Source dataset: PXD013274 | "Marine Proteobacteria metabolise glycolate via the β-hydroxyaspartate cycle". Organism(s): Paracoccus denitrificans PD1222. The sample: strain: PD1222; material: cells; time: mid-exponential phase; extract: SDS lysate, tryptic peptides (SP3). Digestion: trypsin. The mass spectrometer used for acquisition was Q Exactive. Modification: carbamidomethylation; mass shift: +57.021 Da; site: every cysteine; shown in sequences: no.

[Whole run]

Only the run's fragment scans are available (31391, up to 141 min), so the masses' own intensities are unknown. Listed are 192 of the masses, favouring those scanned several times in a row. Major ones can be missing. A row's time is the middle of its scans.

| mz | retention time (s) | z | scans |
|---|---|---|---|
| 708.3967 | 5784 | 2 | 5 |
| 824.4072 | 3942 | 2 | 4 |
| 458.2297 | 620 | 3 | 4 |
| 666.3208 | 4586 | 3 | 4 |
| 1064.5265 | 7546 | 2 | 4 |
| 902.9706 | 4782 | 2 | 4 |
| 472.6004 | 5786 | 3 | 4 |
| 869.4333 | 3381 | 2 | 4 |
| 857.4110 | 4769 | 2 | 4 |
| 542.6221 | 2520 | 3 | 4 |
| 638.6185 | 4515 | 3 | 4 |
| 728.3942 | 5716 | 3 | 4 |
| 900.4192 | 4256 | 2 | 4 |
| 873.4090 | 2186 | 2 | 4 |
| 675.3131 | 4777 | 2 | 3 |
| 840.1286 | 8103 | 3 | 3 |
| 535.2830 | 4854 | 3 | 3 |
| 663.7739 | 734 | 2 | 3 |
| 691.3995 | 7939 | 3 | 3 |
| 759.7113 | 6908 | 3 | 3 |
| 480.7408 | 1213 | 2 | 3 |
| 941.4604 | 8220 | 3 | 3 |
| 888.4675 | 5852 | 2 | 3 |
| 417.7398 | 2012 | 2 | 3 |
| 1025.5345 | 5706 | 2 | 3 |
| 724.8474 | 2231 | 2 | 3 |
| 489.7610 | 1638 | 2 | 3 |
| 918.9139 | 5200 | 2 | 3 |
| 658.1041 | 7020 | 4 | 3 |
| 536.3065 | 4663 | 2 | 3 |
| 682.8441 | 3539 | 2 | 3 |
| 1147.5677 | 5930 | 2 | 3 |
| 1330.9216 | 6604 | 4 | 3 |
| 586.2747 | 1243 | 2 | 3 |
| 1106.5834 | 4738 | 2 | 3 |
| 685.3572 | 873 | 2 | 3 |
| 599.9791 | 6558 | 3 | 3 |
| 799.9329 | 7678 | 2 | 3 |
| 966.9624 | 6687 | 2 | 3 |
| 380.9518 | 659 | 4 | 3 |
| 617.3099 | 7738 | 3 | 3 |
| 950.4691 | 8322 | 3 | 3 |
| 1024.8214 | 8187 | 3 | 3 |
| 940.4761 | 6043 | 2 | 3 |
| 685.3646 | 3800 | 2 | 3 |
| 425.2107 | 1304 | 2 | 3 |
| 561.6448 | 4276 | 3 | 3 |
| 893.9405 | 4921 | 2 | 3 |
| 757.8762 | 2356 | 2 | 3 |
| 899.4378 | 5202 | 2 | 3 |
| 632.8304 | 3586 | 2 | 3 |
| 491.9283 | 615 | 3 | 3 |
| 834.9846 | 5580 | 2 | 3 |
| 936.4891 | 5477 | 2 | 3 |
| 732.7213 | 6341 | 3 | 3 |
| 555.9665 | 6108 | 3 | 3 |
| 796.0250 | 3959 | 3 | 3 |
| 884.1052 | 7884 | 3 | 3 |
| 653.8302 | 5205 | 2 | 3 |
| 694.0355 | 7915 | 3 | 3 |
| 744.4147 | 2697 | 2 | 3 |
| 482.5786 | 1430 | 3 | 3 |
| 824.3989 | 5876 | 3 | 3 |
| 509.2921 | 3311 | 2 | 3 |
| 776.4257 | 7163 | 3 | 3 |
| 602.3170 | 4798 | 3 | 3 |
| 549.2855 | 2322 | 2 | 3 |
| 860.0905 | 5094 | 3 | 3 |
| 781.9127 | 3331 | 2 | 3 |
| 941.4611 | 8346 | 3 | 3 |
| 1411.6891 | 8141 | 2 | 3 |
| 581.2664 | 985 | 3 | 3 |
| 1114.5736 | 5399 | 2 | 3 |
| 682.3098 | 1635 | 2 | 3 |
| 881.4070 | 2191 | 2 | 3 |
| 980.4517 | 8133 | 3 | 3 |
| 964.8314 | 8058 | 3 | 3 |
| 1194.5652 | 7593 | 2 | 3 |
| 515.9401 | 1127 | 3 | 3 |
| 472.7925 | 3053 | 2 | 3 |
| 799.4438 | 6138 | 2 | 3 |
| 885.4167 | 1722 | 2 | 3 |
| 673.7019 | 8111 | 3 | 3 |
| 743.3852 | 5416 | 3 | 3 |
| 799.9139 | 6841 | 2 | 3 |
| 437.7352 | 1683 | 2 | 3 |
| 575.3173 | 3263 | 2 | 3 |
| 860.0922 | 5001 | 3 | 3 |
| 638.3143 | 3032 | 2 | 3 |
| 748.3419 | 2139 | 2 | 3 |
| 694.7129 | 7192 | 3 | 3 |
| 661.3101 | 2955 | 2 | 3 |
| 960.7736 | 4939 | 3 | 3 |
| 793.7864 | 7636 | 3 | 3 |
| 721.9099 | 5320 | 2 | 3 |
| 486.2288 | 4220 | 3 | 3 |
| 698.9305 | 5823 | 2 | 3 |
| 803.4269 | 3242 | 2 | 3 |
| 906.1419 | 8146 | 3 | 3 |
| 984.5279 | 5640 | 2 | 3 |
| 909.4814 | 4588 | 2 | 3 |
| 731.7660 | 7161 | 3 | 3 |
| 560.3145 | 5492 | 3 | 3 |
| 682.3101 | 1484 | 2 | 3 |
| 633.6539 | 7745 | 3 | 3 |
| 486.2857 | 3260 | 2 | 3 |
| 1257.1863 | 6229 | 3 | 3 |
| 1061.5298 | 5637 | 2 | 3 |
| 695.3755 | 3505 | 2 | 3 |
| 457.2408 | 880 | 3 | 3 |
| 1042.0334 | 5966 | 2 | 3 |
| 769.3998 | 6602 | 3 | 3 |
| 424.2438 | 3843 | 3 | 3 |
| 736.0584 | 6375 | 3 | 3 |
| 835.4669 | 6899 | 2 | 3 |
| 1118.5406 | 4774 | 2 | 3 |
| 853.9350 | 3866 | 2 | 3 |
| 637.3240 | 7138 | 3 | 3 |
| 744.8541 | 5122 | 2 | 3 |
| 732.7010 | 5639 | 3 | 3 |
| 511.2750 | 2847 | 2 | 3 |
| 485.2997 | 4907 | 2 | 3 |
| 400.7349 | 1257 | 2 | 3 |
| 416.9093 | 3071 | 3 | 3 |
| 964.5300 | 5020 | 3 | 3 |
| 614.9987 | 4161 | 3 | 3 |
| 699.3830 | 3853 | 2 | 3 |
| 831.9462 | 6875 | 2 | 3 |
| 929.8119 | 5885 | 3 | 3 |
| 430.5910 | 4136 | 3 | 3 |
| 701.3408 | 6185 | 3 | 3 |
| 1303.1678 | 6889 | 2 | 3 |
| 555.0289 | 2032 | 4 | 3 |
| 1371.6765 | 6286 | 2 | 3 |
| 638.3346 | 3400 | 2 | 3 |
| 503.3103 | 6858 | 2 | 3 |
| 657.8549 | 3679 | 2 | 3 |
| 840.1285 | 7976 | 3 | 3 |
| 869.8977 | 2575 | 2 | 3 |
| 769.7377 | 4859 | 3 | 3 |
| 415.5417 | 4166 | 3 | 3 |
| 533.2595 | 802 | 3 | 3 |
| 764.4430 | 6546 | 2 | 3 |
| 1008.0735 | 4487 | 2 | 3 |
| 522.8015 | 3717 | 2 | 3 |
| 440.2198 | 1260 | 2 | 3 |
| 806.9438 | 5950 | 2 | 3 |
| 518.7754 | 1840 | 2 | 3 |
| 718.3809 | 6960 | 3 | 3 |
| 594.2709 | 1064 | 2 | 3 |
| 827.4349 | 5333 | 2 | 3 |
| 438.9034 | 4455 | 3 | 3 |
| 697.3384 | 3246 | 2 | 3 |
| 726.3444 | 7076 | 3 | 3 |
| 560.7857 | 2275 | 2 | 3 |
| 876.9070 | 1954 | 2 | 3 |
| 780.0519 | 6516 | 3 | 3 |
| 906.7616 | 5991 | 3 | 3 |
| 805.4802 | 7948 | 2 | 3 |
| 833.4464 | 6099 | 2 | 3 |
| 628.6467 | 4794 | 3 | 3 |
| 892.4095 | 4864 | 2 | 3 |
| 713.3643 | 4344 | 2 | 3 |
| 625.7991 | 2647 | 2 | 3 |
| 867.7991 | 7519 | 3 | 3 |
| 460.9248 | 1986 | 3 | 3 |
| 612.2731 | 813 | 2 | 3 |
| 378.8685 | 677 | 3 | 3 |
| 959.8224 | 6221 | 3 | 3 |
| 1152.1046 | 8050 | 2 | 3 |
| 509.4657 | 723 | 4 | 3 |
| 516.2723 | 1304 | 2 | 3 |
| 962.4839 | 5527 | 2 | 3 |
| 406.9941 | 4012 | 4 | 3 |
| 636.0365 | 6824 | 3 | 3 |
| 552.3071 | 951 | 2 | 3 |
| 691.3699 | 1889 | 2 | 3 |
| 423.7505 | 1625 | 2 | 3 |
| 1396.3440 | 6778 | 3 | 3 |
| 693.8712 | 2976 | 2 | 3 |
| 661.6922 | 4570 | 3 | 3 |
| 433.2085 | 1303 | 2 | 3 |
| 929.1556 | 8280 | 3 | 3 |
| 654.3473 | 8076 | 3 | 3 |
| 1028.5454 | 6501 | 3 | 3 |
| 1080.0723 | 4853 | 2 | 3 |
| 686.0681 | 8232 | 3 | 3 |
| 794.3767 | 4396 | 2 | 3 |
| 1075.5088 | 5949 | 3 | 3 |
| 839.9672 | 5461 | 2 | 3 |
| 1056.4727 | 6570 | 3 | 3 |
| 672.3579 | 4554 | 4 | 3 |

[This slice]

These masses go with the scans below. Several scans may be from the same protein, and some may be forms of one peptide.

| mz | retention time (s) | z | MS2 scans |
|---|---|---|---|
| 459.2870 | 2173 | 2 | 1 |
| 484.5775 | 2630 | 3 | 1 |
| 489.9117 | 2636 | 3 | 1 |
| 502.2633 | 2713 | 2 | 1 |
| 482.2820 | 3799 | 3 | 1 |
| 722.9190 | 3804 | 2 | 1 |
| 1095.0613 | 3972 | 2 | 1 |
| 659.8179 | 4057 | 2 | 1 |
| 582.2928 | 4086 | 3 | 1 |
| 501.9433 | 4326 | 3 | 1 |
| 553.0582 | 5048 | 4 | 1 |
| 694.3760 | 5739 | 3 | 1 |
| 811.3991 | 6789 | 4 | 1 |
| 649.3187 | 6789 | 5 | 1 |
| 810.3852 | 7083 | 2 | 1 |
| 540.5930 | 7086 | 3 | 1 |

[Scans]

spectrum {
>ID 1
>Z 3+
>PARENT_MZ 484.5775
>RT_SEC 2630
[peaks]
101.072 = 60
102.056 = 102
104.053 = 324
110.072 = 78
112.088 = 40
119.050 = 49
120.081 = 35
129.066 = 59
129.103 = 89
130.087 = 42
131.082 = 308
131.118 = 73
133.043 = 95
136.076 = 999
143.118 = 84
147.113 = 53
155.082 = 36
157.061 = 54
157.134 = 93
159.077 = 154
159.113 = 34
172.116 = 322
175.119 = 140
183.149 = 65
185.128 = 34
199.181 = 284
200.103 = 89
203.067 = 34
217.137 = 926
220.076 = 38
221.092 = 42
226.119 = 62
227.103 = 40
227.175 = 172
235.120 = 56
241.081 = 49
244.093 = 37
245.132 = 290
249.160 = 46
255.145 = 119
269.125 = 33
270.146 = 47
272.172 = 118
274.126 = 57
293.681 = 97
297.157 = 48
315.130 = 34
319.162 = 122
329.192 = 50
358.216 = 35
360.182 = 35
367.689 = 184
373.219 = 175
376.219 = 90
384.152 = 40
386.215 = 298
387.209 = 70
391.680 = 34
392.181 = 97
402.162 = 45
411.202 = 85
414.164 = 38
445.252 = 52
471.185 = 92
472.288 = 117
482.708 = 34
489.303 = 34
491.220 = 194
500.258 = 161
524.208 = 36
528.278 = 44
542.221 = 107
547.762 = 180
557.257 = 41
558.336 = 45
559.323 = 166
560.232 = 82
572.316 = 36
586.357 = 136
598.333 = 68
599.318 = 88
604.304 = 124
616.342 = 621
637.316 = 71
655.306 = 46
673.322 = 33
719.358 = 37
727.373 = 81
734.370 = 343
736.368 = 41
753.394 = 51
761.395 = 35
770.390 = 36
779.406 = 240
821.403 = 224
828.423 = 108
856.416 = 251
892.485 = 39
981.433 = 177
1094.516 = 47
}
Peak labels: y1 = 175.12; y4 = 386.22; y5 = 500.26; y6 = 637.32; y6^2 = 319.16; y7 = 734.37; y7^2 = 367.69; y8 = 821.40; y8^2 = 411.20; y9 = 981.43; y9^2 = 491.22; y10 = 1094.52; y10^2 = 547.76; y11^2 = 604.30; b2 = 245.13; b3 = 358.22; y9-17^2 = 482.71; a2 = 217.14; internal-NPG = 269.13; internal-ILC = 387.21; M immonium = 104.05; H immonium = 110.07; R-17 immonium = 112.09; C(cam) immonium = 133.04
Best hit: MLILCSPHNPGGR - highly likely, 90%
Source protein: cysteine-S-conjugate beta-lyase (Pden_0648, A1AZR6)

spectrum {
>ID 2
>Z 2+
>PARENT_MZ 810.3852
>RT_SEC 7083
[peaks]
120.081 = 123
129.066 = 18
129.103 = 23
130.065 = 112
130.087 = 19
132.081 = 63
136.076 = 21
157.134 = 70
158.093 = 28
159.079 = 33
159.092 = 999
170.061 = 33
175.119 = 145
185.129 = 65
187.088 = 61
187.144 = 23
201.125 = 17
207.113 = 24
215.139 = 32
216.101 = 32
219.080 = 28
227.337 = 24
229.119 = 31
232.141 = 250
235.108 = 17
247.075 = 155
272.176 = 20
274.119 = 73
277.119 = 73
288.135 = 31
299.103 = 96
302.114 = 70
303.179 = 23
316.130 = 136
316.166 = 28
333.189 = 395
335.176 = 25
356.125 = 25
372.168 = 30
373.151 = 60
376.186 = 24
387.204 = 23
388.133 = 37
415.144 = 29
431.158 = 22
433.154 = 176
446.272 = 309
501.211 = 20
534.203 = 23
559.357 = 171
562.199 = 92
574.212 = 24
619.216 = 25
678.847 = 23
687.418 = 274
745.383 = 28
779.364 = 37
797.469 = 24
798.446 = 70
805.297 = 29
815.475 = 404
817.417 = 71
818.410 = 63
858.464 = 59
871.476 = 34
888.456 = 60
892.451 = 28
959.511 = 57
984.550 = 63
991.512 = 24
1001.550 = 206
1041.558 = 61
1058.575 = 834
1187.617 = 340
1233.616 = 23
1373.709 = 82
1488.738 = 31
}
Peak labels: y1 = 175.12; y2 = 232.14; y3 = 333.19; y4 = 446.27; y5 = 559.36; y6 = 687.42; y7 = 815.48; y8 = 1001.55; y9 = 1058.58; y10 = 1187.62; y11 = 1373.71; b2 = 247.08; b3 = 433.15; b4 = 562.20; b5 = 619.22; b6 = 805.30; y1-17 = 158.09; y3-17 = 316.17; y7-18 = 797.47; y7-17 = 798.45; b3-18 = 415.14; a2 = 219.08; a4 = 534.20; internal-LT-28 = 187.14; internal-LT = 215.14; internal-DW-28 = 274.12; internal-WE-28 = 288.14; internal-DW = 302.11; internal-WE = 316.13; internal-GWQ = 372.17; internal-WEG = 373.15; internal-DWE = 431.16; internal-EGWQ = 501.21; W immonium = 159.09
Best hit: MDWEGWQQLLTGR - almost certain, 99%
Source protein: cysteine-S-conjugate beta-lyase (Pden_0648, A1AZR6)

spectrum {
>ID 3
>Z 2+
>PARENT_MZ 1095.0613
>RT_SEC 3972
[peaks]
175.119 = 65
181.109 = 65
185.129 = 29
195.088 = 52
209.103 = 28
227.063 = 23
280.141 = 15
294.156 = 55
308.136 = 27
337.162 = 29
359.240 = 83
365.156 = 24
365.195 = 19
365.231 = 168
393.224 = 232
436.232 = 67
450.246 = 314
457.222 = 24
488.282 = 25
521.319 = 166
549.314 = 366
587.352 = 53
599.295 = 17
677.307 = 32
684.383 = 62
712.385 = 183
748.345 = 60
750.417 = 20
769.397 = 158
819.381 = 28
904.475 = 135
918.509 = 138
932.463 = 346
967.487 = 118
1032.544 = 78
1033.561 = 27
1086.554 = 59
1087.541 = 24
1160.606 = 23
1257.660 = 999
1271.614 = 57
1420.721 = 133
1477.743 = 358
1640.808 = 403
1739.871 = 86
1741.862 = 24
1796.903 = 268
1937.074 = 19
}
Peak labels: y1 = 175.12; y3 = 359.24; y4 = 488.28; y5 = 587.35; y6 = 750.42; y8 = 918.51; y9 = 1032.54; y11 = 1160.61; y12 = 1257.66; y13 = 1420.72; y14 = 1477.74; y15 = 1640.81; y16 = 1739.87; y17 = 1796.90; y18^2 = 967.49; b2 = 185.13; b4 = 393.22; b5 = 450.25; b6 = 549.31; b7 = 712.39; b8 = 769.40; b9 = 932.46; b13 = 1271.61; a4 = 365.23; a6 = 521.32; a7 = 684.38; internal-AH-28 = 181.11; internal-HG = 195.09; internal-AH = 209.10; internal-AAH = 280.14; internal-HGV = 294.16; internal-AAHG = 337.16; internal-AHGV = 365.20; internal-HGVY = 457.22
Best hit: IAAHGVYGYPGANPAYVEAIR - almost certain, 99%
Source protein: cysteine-S-conjugate beta-lyase (Pden_0648, A1AZR6)

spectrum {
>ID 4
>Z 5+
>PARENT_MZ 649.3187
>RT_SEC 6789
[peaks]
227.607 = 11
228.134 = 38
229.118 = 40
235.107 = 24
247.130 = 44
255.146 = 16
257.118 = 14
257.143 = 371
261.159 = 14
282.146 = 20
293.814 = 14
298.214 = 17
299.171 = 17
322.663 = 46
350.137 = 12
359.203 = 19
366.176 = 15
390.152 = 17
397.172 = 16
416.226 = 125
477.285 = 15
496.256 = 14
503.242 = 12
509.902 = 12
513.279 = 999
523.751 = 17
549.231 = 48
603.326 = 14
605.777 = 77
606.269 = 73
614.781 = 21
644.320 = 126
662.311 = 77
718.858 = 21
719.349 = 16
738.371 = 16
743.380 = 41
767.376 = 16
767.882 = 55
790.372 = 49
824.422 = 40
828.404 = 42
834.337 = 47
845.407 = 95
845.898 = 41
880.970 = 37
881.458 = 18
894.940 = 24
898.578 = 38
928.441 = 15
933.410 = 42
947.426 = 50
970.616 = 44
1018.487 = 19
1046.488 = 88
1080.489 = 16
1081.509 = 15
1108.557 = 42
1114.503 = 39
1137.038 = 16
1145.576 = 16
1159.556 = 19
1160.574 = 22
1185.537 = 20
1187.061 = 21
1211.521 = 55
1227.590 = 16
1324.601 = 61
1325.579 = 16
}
Peak labels: y3 = 359.20; y4 = 416.23; y5 = 513.28; y5^2 = 257.14; y6 = 644.32; y6^2 = 322.66; y10 = 1108.56; y15^2 = 845.41; y16^2 = 894.94; b2 = 228.13; b3 = 299.17; b11^2 = 614.78; y2-17 = 255.15; y5-17 = 496.26; b3-17 = 282.15; b4-17 = 397.17; b10-18^2 = 549.23; b11-17 = 1211.52; b11-17^2 = 606.27; b12-17 = 1324.60; b12-18^2 = 662.31; b13-18^2 = 718.86; b13-17^2 = 719.35; b21-17^2 = 1185.54; internal-DL = 229.12; internal-HDL = 366.18; internal-HHD = 390.15
Best hit: QVADFCAAHDLILVSDEIHHDLVMPGSPR - highly likely, 90%
Source protein: cysteine-S-conjugate beta-lyase (Pden_0648, A1AZR6)

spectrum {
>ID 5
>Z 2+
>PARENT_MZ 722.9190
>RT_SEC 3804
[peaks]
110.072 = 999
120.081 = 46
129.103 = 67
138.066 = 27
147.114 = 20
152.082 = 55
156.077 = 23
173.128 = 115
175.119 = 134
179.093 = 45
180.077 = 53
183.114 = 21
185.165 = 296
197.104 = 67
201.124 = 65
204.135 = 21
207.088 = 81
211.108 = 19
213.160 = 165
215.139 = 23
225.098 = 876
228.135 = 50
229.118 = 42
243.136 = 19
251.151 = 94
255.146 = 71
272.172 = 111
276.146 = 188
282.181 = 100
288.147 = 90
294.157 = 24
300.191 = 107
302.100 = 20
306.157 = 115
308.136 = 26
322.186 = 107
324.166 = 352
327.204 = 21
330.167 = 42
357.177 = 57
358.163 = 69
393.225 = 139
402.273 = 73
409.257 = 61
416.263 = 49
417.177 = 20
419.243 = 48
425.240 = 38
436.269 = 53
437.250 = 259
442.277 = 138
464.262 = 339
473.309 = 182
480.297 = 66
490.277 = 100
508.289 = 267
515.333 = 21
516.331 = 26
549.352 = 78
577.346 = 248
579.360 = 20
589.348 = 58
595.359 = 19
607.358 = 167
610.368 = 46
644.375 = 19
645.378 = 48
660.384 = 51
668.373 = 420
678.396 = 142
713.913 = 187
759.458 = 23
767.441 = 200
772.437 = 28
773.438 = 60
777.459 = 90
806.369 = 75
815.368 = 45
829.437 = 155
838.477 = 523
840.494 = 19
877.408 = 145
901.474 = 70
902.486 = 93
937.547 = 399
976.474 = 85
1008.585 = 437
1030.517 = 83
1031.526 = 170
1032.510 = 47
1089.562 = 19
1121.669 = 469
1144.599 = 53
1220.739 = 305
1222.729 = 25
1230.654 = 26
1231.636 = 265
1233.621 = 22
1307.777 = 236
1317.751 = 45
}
Peak labels: y1 = 175.12; y2 = 272.17; y4 = 442.28; y6 = 668.37; y7 = 767.44; y8 = 838.48; y9 = 937.55; y10 = 1008.59; y11 = 1121.67; y12 = 1220.74; y13 = 1307.78; b2 = 225.10; b3 = 324.17; b4 = 437.25; b5 = 508.29; b6 = 607.36; b7 = 678.40; b8 = 777.46; y2-17 = 255.15; y13-18^2 = 645.38; b2-18 = 207.09; b3-18 = 306.16; b4-18 = 419.24; b5-18 = 490.28; b6-18 = 589.35; b7-18 = 660.38; b8-18 = 759.46; a2 = 197.10; a4 = 409.26; a5 = 480.30; a6 = 579.36; prec-18^2 = 713.91; H immonium = 110.07
Best hit: HSVLAVAVPEAVPR - almost certain, 99%
Source protein: cysteine-S-conjugate beta-lyase (Pden_0648, A1AZR6)
Looks chimeric with: IVSIEEQEVAGLR (2+, m/z 721.90): b2 = 213.16; b3 = 300.19; y4 = 416.26; y5 = 515.33; y6 = 644.38; y7 = 772.44; y8 = 901.47; y9 = 1030.52

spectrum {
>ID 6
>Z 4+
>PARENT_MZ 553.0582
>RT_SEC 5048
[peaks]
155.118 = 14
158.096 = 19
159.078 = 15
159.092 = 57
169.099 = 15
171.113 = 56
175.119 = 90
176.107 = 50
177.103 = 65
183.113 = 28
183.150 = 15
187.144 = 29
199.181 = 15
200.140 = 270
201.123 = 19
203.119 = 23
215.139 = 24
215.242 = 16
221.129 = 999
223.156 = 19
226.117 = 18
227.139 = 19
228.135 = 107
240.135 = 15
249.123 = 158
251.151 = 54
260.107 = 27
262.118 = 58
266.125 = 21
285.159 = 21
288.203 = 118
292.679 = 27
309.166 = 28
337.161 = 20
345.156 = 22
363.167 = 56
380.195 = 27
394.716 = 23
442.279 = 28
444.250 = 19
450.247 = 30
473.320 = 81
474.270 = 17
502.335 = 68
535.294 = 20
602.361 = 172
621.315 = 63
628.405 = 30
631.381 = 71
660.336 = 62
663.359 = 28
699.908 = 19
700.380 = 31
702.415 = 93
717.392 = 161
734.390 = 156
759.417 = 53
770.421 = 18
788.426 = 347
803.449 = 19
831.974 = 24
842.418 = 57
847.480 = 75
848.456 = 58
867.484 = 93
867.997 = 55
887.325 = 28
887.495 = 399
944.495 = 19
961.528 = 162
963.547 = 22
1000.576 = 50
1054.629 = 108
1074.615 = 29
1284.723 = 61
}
Peak labels: y4 = 473.32; y5 = 602.36; y6 = 717.39; y7 = 788.43; y7^2 = 394.72; y8 = 887.50; y8^2 = 444.25; y9 = 1000.58; y12 = 1284.72; y15^2 = 803.45; y16^2 = 831.97; y17^2 = 867.48; b2 = 249.12; b3 = 363.17; y3-17^2 = 200.14; y5-18^2 = 292.68; y7-18 = 770.42; y14-17^2 = 759.42; b3-18 = 345.16; a2 = 221.13; internal-IG = 171.11; internal-HI-28 = 223.16; internal-NI = 228.14; internal-HI = 251.15; internal-FN = 262.12; internal-GAH = 266.13; internal-AGAH = 337.16
Best hit: TFNIAGAHIGNLIVADEGLRK - almost certain, 99%
Source protein: cysteine-S-conjugate beta-lyase (Pden_0648, A1AZR6)

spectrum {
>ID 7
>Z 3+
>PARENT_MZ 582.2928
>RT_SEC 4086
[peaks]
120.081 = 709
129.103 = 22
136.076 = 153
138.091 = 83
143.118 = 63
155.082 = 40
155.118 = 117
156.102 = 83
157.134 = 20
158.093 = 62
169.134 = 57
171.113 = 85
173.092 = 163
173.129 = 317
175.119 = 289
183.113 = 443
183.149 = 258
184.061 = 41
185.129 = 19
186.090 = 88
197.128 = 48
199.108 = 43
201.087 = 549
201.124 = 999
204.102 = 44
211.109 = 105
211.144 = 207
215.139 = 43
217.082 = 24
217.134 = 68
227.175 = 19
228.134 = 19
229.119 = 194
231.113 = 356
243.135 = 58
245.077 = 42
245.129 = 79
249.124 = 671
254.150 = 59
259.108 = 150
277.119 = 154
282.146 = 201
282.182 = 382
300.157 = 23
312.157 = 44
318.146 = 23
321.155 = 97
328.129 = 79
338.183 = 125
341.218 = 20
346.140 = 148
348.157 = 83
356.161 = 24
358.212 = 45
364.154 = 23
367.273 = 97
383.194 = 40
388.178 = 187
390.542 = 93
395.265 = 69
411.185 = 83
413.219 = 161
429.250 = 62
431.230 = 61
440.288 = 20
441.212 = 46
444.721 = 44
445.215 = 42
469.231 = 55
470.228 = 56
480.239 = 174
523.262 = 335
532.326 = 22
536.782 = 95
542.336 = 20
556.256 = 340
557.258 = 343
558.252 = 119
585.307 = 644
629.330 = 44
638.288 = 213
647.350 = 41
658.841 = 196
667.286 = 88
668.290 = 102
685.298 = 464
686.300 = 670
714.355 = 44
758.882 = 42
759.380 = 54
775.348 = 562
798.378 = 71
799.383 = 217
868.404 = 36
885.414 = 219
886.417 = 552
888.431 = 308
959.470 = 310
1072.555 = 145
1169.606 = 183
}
Peak labels: y1 = 175.12; y2 = 338.18; y4 = 523.26; y5 = 638.29; y6 = 775.35; y6^2 = 388.18; y7 = 888.43; y7^2 = 444.72; y8 = 959.47; y8^2 = 480.24; y9 = 1072.56; y9^2 = 536.78; y10 = 1169.61; y10^2 = 585.31; y11^2 = 658.84; y13^2 = 758.88; b2 = 229.12; b3 = 300.16; y1-17 = 158.09; y2-17 = 321.16; y12-18^2 = 714.36; b2-18 = 211.11; b3-18 = 282.15; b4-18 = 411.19; b5-18 = 558.25; a2 = 201.12; internal-VA-28 = 143.12; internal-LA-28 = 157.13; internal-VA = 171.11; internal-AE-28 = 173.09; internal-PL-28 = 183.15; internal-LA = 185.13; internal-AE = 201.09; internal-PL = 211.14; internal-FP-28 = 217.13; internal-FP = 245.13; internal-EF-28 = 249.12; internal-EF-18 = 259.11; internal-EF = 277.12; internal-PLA = 282.18; internal-AEF = 348.16; internal-FPL = 358.21; internal-PLAI = 395.27; internal-FPLA = 429.25; internal-PLAIH = 532.33; internal-PLAIHD = 647.35; F immonium = 120.08; Y immonium = 136.08; y13^2+i = 759.38
Best hit: EVAEFPLAIHDGQYR - almost certain, 99%
Source protein: cysteine-S-conjugate beta-lyase (Pden_0648, A1AZR6)

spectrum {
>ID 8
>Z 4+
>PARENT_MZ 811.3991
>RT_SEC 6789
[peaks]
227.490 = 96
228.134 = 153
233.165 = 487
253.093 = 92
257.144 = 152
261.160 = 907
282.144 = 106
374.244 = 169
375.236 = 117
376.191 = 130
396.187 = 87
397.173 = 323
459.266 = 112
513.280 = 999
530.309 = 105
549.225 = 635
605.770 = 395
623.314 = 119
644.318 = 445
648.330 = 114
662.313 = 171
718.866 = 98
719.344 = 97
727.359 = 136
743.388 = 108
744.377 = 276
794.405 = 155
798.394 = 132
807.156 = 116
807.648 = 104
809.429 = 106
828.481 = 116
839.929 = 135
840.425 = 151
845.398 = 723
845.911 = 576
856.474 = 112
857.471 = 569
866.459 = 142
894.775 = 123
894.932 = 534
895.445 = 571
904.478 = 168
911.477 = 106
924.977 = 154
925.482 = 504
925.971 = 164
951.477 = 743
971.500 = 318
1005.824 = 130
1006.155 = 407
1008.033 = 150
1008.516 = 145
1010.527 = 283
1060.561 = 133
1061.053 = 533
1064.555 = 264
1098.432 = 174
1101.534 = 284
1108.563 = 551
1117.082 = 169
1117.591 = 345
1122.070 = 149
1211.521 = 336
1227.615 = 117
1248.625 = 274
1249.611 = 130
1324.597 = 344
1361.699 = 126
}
The same neutral mass as scan 4, in a different charge state and at about the same time. Recurring here: that scan's b2, y5, y5^2, y6, y10, y15^2 and y16^2.
Peak labels: y5 = 513.28; y5^2 = 257.14; y6 = 644.32; y7 = 743.39; y8 = 856.47; y9 = 971.50; y10 = 1108.56; y11^2 = 623.31; y13^2 = 744.38; y15^2 = 845.40; y16^2 = 894.93; y17^2 = 951.48; y18^2 = 1008.03; y19^2 = 1064.56; y20^2 = 1122.07; y24^3 = 894.78; y27^3 = 1005.82; b2 = 228.13; y11-18 = 1227.62; b3-17 = 282.14; b4-18 = 396.19; b4-17 = 397.17; b10-17 = 1098.43; b10-18^2 = 549.23; b11-17 = 1211.52; b11-18^2 = 605.77; b12-17 = 1324.60; b12-18^2 = 662.31; b13-17^2 = 719.34; internal-HD = 253.09; y27^3+i = 1006.16
Best hit: QVADFCAAHDLILVSDEIHHDLVMPGSPR - almost certain, 99%
Source protein: cysteine-S-conjugate beta-lyase (Pden_0648, A1AZR6)

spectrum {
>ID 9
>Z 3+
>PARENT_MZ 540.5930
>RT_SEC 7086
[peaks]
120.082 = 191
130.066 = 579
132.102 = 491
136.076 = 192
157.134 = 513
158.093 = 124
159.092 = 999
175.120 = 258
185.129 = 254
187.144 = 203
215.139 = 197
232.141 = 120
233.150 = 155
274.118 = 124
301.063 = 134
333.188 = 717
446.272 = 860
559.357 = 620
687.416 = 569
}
Same neutral mass as scan 2, at another charge and at about the same time. Shared peaks include scan 2's y1, y2, y3, y4, y5 and y6.
Peak labels: y1 = 175.12; y2 = 232.14; y3 = 333.19; y4 = 446.27; y5 = 559.36; y6 = 687.42; y1-17 = 158.09; internal-LT-28 = 187.14; internal-LT = 215.14; W immonium = 159.09
Best hit: MDWEGWQQLLTGR - almost certain, 99%
Source protein: cysteine-S-conjugate beta-lyase (Pden_0648, A1AZR6)

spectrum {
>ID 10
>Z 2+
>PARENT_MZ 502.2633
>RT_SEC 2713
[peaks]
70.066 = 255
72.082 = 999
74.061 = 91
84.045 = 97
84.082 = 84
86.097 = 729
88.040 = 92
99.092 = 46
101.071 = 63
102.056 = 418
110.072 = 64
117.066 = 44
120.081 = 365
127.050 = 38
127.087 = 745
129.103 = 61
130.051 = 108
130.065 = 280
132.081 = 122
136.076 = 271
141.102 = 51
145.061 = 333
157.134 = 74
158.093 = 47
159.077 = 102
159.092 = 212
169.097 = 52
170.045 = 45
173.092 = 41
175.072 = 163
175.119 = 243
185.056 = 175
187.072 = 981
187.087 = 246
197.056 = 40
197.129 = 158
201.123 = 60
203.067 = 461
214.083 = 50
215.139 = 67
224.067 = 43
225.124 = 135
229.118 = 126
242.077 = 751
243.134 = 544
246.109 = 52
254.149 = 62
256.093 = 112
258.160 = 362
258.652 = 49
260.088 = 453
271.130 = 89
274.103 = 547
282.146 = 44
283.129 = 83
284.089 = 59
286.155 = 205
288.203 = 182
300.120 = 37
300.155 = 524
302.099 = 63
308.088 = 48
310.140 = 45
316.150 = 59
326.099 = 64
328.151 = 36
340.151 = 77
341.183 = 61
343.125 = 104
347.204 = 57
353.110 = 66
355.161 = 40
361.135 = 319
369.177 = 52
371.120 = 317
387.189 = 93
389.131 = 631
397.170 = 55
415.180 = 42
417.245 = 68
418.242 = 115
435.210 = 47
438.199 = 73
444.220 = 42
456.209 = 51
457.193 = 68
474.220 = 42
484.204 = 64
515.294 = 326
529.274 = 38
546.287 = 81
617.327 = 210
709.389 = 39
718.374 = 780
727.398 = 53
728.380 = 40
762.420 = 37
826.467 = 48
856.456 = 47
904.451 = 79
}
Peak labels: y1 = 175.12; y2 = 288.20; y3 = 417.25; y4 = 546.29; y5 = 617.33; y6 = 718.37; y7 = 904.45; b2 = 286.16; y1-17 = 158.09; y7-17^2 = 444.22; a2 = 258.16; V immonium = 72.08; T immonium = 74.06; E-18 immonium = 84.05; L/I immonium = 86.10; E immonium = 102.06; W immonium = 159.09
Best hit: VWTAEELR - almost certain, 99%
Source protein: cysteine-S-conjugate beta-lyase (Pden_0648, A1AZR6)

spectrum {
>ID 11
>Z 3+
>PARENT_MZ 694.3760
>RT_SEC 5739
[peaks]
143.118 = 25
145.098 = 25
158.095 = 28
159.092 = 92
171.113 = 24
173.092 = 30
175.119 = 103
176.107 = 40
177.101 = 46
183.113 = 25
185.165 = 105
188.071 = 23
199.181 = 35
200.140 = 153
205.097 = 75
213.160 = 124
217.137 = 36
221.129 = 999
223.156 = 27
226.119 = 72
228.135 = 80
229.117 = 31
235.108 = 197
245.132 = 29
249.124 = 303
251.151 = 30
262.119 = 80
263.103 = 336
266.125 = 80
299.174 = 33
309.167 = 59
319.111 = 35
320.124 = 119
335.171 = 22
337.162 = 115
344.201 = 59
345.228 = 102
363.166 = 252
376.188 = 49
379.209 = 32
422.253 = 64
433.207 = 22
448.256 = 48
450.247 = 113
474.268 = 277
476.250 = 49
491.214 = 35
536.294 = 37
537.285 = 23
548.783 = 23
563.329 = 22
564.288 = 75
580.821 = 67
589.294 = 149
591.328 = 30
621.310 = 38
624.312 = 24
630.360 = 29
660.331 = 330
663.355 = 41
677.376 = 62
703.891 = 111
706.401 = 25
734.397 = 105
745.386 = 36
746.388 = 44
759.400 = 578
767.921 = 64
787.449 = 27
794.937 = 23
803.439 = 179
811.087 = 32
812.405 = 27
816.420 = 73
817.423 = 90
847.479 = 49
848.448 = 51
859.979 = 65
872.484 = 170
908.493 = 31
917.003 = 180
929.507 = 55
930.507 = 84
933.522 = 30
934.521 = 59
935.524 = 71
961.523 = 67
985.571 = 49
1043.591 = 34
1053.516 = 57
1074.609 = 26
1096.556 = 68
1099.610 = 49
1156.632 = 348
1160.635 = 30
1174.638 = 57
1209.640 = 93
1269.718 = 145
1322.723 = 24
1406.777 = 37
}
Compared with scan 6, this peptide measures about 128.10 Da lighter. The peaks in common include scan 6's b2 and b3. Moved by the same mass: scan 6's y4 to 345.23 (y3 here), y5 to 474.27 (y4 here), y6 to 589.29 (y5 here), y7 to 660.33 (y6 here), y8 to 759.40 (y7 here).
Peak labels: y1 = 175.12; y3 = 345.23; y4 = 474.27; y5 = 589.29; y6 = 660.33; y7 = 759.40; y8 = 872.48; y9 = 985.57; y10 = 1099.61; y11 = 1156.63; y12 = 1269.72; y13 = 1406.78; y13^2 = 703.89; y15^2 = 767.92; y16^2 = 803.44; y17^2 = 859.98; y18^2 = 917.00; b2 = 249.12; b3 = 363.17; b4 = 476.25; b8 = 812.41; b11 = 1096.56; b11^2 = 548.78; b12 = 1209.64; b13 = 1322.72; y1-17 = 158.10; y18-17^2 = 908.49; a2 = 221.13; a3 = 335.17; a4 = 448.26; internal-IG-28 = 143.12; internal-IG = 171.11; internal-NI-28 = 200.14; internal-HI-28 = 223.16; internal-NI = 228.14; internal-HI = 251.15; internal-FN = 262.12; internal-GAH = 266.13; internal-NIA = 299.17; internal-AGAH = 337.16; internal-GAHI = 379.21
Best hit: TFNIAGAHIGNLIVADEGLR - almost certain, 99%
Source protein: cysteine-S-conjugate beta-lyase (Pden_0648, A1AZR6)
Looks chimeric with: IVMLLADEVNIR (2+, m/z 693.40): b2 = 213.16; b3 = 344.20; y5 = 630.36; y6 = 745.39; y7 = 816.42; y8 = 929.51

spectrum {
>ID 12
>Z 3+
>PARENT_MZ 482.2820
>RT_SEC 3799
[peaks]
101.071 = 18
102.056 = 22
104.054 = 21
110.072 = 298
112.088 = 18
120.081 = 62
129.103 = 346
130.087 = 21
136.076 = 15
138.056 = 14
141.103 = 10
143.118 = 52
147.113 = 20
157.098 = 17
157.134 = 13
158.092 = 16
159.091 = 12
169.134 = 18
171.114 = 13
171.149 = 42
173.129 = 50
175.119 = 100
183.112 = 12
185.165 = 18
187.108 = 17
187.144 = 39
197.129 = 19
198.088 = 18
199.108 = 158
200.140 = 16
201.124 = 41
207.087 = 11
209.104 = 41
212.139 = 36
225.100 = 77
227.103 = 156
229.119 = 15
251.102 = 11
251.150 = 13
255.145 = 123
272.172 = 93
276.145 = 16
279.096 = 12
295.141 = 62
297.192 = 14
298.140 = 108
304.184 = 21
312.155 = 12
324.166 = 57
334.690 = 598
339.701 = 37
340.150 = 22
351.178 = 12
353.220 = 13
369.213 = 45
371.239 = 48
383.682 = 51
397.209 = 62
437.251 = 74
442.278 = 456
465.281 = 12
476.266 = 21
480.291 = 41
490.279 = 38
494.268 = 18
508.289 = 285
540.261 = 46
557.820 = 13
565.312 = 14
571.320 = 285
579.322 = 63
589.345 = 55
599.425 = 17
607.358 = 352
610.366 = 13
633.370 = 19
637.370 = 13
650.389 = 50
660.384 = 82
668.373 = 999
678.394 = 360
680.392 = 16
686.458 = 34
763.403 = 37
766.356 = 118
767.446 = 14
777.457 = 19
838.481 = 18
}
The same neutral mass as scan 5, in a different charge state and at about the same time. Recurring here: that scan's b7, b8, y1, y2, y4, y6, y7 and y8.
Peak labels: y1 = 175.12; y2 = 272.17; y3 = 371.24; y4 = 442.28; y5 = 571.32; y6 = 668.37; y6^2 = 334.69; y7 = 767.45; y8 = 838.48; b2 = 225.10; b3 = 324.17; b4 = 437.25; b5 = 508.29; b6 = 607.36; b6^2 = 304.18; b7 = 678.39; b7^2 = 339.70; b8 = 777.46; y1-17 = 158.09; y2-17 = 255.15; b2-18 = 207.09; b5-18 = 490.28; b6-18 = 589.35; b7-18 = 660.38; a5 = 480.29; internal-AV-28 = 143.12; internal-VP-28 = 169.13; internal-AV = 171.11; internal-SV = 187.11; internal-VP = 197.13; internal-PE-28 = 199.11; internal-PE = 227.10; internal-PEA = 298.14; internal-AVPE = 397.21; E immonium = 102.06; H immonium = 110.07; R-17 immonium = 112.09
Best hit: HSVLAVAVPEAVPR - almost certain, 99%
Source protein: cysteine-S-conjugate beta-lyase (Pden_0648, A1AZR6)

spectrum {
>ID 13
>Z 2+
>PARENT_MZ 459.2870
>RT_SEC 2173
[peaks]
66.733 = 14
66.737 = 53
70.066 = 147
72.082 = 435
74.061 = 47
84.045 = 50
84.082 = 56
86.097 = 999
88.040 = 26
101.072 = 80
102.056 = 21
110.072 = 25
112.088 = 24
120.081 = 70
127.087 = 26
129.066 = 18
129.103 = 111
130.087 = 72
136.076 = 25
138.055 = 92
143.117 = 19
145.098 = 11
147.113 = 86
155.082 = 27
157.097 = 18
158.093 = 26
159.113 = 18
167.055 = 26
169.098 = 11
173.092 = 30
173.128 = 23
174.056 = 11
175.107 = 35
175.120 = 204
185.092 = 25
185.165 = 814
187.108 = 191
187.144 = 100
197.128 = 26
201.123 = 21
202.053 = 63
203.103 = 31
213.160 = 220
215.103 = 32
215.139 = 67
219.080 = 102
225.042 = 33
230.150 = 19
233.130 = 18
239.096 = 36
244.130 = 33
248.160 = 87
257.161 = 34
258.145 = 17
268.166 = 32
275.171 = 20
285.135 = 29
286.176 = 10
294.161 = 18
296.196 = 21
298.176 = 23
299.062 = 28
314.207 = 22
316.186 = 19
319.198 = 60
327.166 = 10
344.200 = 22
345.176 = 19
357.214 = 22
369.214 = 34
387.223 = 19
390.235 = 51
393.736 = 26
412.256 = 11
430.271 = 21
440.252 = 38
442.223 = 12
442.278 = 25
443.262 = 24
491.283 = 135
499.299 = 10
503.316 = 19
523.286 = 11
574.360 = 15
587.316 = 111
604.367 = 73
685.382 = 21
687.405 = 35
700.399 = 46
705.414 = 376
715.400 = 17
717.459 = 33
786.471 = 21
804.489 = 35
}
Peak labels: y1 = 147.11; y2 = 248.16; y3 = 319.20; y4 = 390.24; y5 = 491.28; y6 = 604.37; y7 = 705.41; y8 = 804.49; b2 = 213.16; b3 = 314.21; y1-18 = 129.10; y1-17 = 130.09; y2-18 = 230.15; y4-17^2 = 187.11; y7-18 = 687.41; y8-18 = 786.47; y8-18^2 = 393.74; b3-18 = 296.20; a2 = 185.17; internal-TA-28 = 145.10; internal-TA-18 = 155.08; internal-TA = 173.09; internal-VT-28 = 173.13; internal-TL-28 = 187.14; internal-TL-18 = 197.13; internal-VT = 201.12; internal-TL = 215.14; internal-TAA = 244.13; internal-LTA-18 = 268.17; internal-LTA = 286.18; internal-TLT-18 = 298.18; internal-TLT = 316.19; internal-TAAT = 345.18; internal-LTAA = 357.21; internal-TLTA = 387.22; V immonium = 72.08; T immonium = 74.06; K-17 immonium = 84.08; L/I immonium = 86.10
Best hit: LVTLTAATK - almost certain, 99%
Source protein: cysteine-S-conjugate beta-lyase (Pden_0648, A1AZR6)

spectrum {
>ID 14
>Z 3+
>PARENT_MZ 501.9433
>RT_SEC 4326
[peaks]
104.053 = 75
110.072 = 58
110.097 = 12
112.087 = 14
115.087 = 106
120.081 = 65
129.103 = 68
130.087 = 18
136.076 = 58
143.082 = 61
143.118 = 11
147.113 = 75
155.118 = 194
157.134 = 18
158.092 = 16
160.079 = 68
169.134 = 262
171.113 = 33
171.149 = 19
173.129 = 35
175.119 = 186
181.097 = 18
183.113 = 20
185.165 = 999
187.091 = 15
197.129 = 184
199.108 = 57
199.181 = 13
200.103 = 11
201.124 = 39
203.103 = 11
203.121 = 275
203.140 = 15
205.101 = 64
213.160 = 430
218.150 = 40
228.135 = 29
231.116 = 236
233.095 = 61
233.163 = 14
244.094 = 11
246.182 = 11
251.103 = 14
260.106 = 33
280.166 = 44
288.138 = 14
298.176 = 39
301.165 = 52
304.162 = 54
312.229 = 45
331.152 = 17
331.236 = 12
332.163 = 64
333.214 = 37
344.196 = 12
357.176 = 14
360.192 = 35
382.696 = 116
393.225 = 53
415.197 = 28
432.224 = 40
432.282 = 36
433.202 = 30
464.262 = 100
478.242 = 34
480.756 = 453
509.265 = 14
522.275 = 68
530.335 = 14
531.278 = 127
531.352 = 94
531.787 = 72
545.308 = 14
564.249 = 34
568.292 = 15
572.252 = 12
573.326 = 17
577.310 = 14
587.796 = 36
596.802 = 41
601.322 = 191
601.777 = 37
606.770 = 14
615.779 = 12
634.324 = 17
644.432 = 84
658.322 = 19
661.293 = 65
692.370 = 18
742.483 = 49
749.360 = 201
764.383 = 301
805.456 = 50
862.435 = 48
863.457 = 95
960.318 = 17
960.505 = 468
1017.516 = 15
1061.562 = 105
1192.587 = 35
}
Peak labels: y1 = 175.12; y3 = 393.23; y4 = 464.26; y5 = 601.32; y5^2 = 301.17; y6 = 764.38; y6^2 = 382.70; y7 = 863.46; y8 = 960.51; y8^2 = 480.76; y9 = 1061.56; y9^2 = 531.28; y10 = 1192.59; y10^2 = 596.80; b2 = 213.16; b3 = 312.23; y1-17 = 158.09; y9-18^2 = 522.28; y10-18^2 = 587.80; a2 = 185.17; internal-PV-28 = 169.13; internal-TP-28 = 171.11; internal-TP-18 = 181.10; internal-PV = 197.13; internal-TP = 199.11; internal-VM-28 = 203.12; internal-MT-28 = 205.10; internal-VM = 231.12; internal-MT = 233.10; internal-TPV-18 = 280.17; internal-TPV = 298.18; internal-VMT = 332.16; internal-PVY = 360.19; internal-PVYHA = 568.29; M immonium = 104.05; H immonium = 110.07; R-17 immonium = 112.09; F immonium = 120.08; Y immonium = 136.08
Best hit: VIVMTPVYHAFAR - almost certain, 99%
Source protein: cysteine-S-conjugate beta-lyase (Pden_0648, A1AZR6)
Looks chimeric with: RYASVGDIIVVSVK (3+, m/z 502.63): y1 = 147.11; y2 = 246.18; y3 = 333.21; y4 = 432.28; b4 = 478.24; y5 = 531.35; b5 = 577.31; y6 = 644.43; b7 = 749.36

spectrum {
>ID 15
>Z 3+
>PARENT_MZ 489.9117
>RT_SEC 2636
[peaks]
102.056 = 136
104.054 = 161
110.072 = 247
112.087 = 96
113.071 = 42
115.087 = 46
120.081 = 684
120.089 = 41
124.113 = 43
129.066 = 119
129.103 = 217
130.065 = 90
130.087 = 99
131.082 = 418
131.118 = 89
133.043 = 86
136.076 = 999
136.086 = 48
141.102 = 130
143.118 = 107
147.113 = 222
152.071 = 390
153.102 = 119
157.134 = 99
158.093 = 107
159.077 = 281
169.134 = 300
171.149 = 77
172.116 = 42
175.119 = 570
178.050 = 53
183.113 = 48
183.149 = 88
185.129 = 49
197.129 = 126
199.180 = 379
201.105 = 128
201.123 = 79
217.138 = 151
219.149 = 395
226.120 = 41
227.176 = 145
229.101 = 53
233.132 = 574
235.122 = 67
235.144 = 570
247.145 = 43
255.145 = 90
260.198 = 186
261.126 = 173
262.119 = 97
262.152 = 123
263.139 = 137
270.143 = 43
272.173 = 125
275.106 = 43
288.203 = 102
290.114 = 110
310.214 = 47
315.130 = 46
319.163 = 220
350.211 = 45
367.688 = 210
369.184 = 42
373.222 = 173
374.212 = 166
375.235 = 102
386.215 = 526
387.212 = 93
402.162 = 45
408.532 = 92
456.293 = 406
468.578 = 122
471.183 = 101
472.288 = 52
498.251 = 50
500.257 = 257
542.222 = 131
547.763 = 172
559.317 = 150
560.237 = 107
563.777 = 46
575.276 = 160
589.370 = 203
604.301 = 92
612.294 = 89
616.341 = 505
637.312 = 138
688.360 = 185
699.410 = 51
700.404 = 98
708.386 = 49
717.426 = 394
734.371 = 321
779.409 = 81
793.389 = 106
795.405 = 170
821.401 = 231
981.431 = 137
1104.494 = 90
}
Compared with scan 1, this peptide measures about 16.00 Da heavier. The peaks in common include scan 1's y5, y6, y6^2, y7^2, y8, y9, y10^2 and y11^2. Moved by the same mass: that scan's b2 to 261.13, b3 to 374.21.
Peak labels: y1 = 175.12; y4 = 386.22; y5 = 500.26; y6 = 637.31; y6^2 = 319.16; y7^2 = 367.69; y8 = 821.40; y9 = 981.43; y10^2 = 547.76; y11^2 = 604.30; b2 = 261.13; b3 = 374.21; y1-17 = 158.09; y4-17 = 369.18; b2-64 = 197.13; b3-64 = 310.21; a2 = 233.13; prec-64^3 = 468.58; M immonium = 104.05; H immonium = 110.07; R-17 immonium = 112.09; C(cam) immonium = 133.04
Best hit: M(+15.99)LILCSPHNPGGR - almost certain, 99%
Source protein: cysteine-S-conjugate beta-lyase (Pden_0648, A1AZR6)

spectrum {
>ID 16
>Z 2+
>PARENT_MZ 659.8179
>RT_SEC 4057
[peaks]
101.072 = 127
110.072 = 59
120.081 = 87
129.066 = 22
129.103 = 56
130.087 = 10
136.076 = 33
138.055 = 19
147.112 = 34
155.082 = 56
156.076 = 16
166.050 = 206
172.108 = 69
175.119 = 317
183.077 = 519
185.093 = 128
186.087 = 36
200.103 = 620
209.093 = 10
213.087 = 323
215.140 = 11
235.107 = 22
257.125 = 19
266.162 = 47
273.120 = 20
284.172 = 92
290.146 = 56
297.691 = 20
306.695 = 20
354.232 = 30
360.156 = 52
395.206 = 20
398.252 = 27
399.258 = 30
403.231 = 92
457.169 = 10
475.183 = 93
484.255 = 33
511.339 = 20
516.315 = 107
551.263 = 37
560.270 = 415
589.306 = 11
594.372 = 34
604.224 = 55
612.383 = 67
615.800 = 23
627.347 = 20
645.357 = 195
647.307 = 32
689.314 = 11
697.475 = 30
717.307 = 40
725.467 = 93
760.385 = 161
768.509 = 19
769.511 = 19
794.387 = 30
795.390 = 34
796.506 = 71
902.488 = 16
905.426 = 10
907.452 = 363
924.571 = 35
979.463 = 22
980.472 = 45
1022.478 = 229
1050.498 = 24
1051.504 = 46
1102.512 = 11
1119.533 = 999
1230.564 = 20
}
Peak labels: y1 = 175.12; y2 = 290.15; y3 = 403.23; y4 = 516.32; y5 = 645.36; y6 = 760.39; y7 = 907.45; y8 = 1022.48; y9 = 1119.53; y9^2 = 560.27; b2 = 200.10; y2-17 = 273.12; y5-18 = 627.35; y9-17 = 1102.51; y9-18^2 = 551.26; y10-17 = 1230.56; b2-17 = 183.08; a2 = 172.11; internal-PD-28 = 185.09; internal-PD = 213.09; internal-PDF = 360.16; internal-PDFD = 475.18; internal-PDFDE = 604.22; internal-PDFDEI = 717.31; Q immonium = 101.07; F immonium = 120.08
Best hit: AQPDFDEIIDR - almost certain, 99%
Source protein: cysteine-S-conjugate beta-lyase (Pden_0648, A1AZR6)
Looks chimeric with: RIQLTLAQAGQFYAEHK (3+, m/z 658.69): y1 = 147.11; y2 = 284.17; b3 = 398.25; y4 = 484.26; b4 = 511.34; b5 = 612.38; b6 = 725.47; y6 = 794.39; b7 = 796.51; y8 = 979.46; y9 = 1050.50

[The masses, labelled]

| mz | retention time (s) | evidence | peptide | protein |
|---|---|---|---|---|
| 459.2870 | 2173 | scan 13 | LVTLTAATK | cysteine-S-conjugate beta-lyase (A1AZR6) |
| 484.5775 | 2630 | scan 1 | MLILCSPHNPGGR | cysteine-S-conjugate beta-lyase (A1AZR6) |
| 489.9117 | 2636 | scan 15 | M(+15.99)LILCSPHNPGGR | cysteine-S-conjugate beta-lyase (A1AZR6) |
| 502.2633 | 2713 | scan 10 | VWTAEELR | cysteine-S-conjugate beta-lyase (A1AZR6) |
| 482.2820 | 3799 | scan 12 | HSVLAVAVPEAVPR | cysteine-S-conjugate beta-lyase (A1AZR6) |
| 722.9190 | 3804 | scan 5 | HSVLAVAVPEAVPR | cysteine-S-conjugate beta-lyase (A1AZR6) |
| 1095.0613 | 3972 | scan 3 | IAAHGVYGYPGANPAYVEAIR | cysteine-S-conjugate beta-lyase (A1AZR6) |
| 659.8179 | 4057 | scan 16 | AQPDFDEIIDR | cysteine-S-conjugate beta-lyase (A1AZR6) |
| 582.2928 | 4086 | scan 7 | EVAEFPLAIHDGQYR | cysteine-S-conjugate beta-lyase (A1AZR6) |
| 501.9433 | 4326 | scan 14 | VIVMTPVYHAFAR | cysteine-S-conjugate beta-lyase (A1AZR6) |
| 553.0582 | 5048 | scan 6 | TFNIAGAHIGNLIVADEGLRK | cysteine-S-conjugate beta-lyase (A1AZR6) |
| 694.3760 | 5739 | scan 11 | TFNIAGAHIGNLIVADEGLR | cysteine-S-conjugate beta-lyase (A1AZR6) |
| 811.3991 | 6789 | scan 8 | QVADFCAAHDLILVSDEIHHDLVMPGSPR | cysteine-S-conjugate beta-lyase (A1AZR6) |
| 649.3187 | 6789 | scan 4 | QVADFCAAHDLILVSDEIHHDLVMPGSPR | cysteine-S-conjugate beta-lyase (A1AZR6) |
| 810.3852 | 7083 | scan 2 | MDWEGWQQLLTGR | cysteine-S-conjugate beta-lyase (A1AZR6) |
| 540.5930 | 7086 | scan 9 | MDWEGWQQLLTGR | cysteine-S-conjugate beta-lyase (A1AZR6) |

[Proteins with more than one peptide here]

- Scans 1, 2, 3, 4, 5, 6, 7, 8, 9, 10, 11, 12, 13, 14, 15 and 16: 12 peptides of cysteine-S-conjugate beta-lyase (Pden_0648, A1AZR6). These scans cover residues 2-12, 57-77, 117-129, 137-164 and 167-260 of its 394 residues.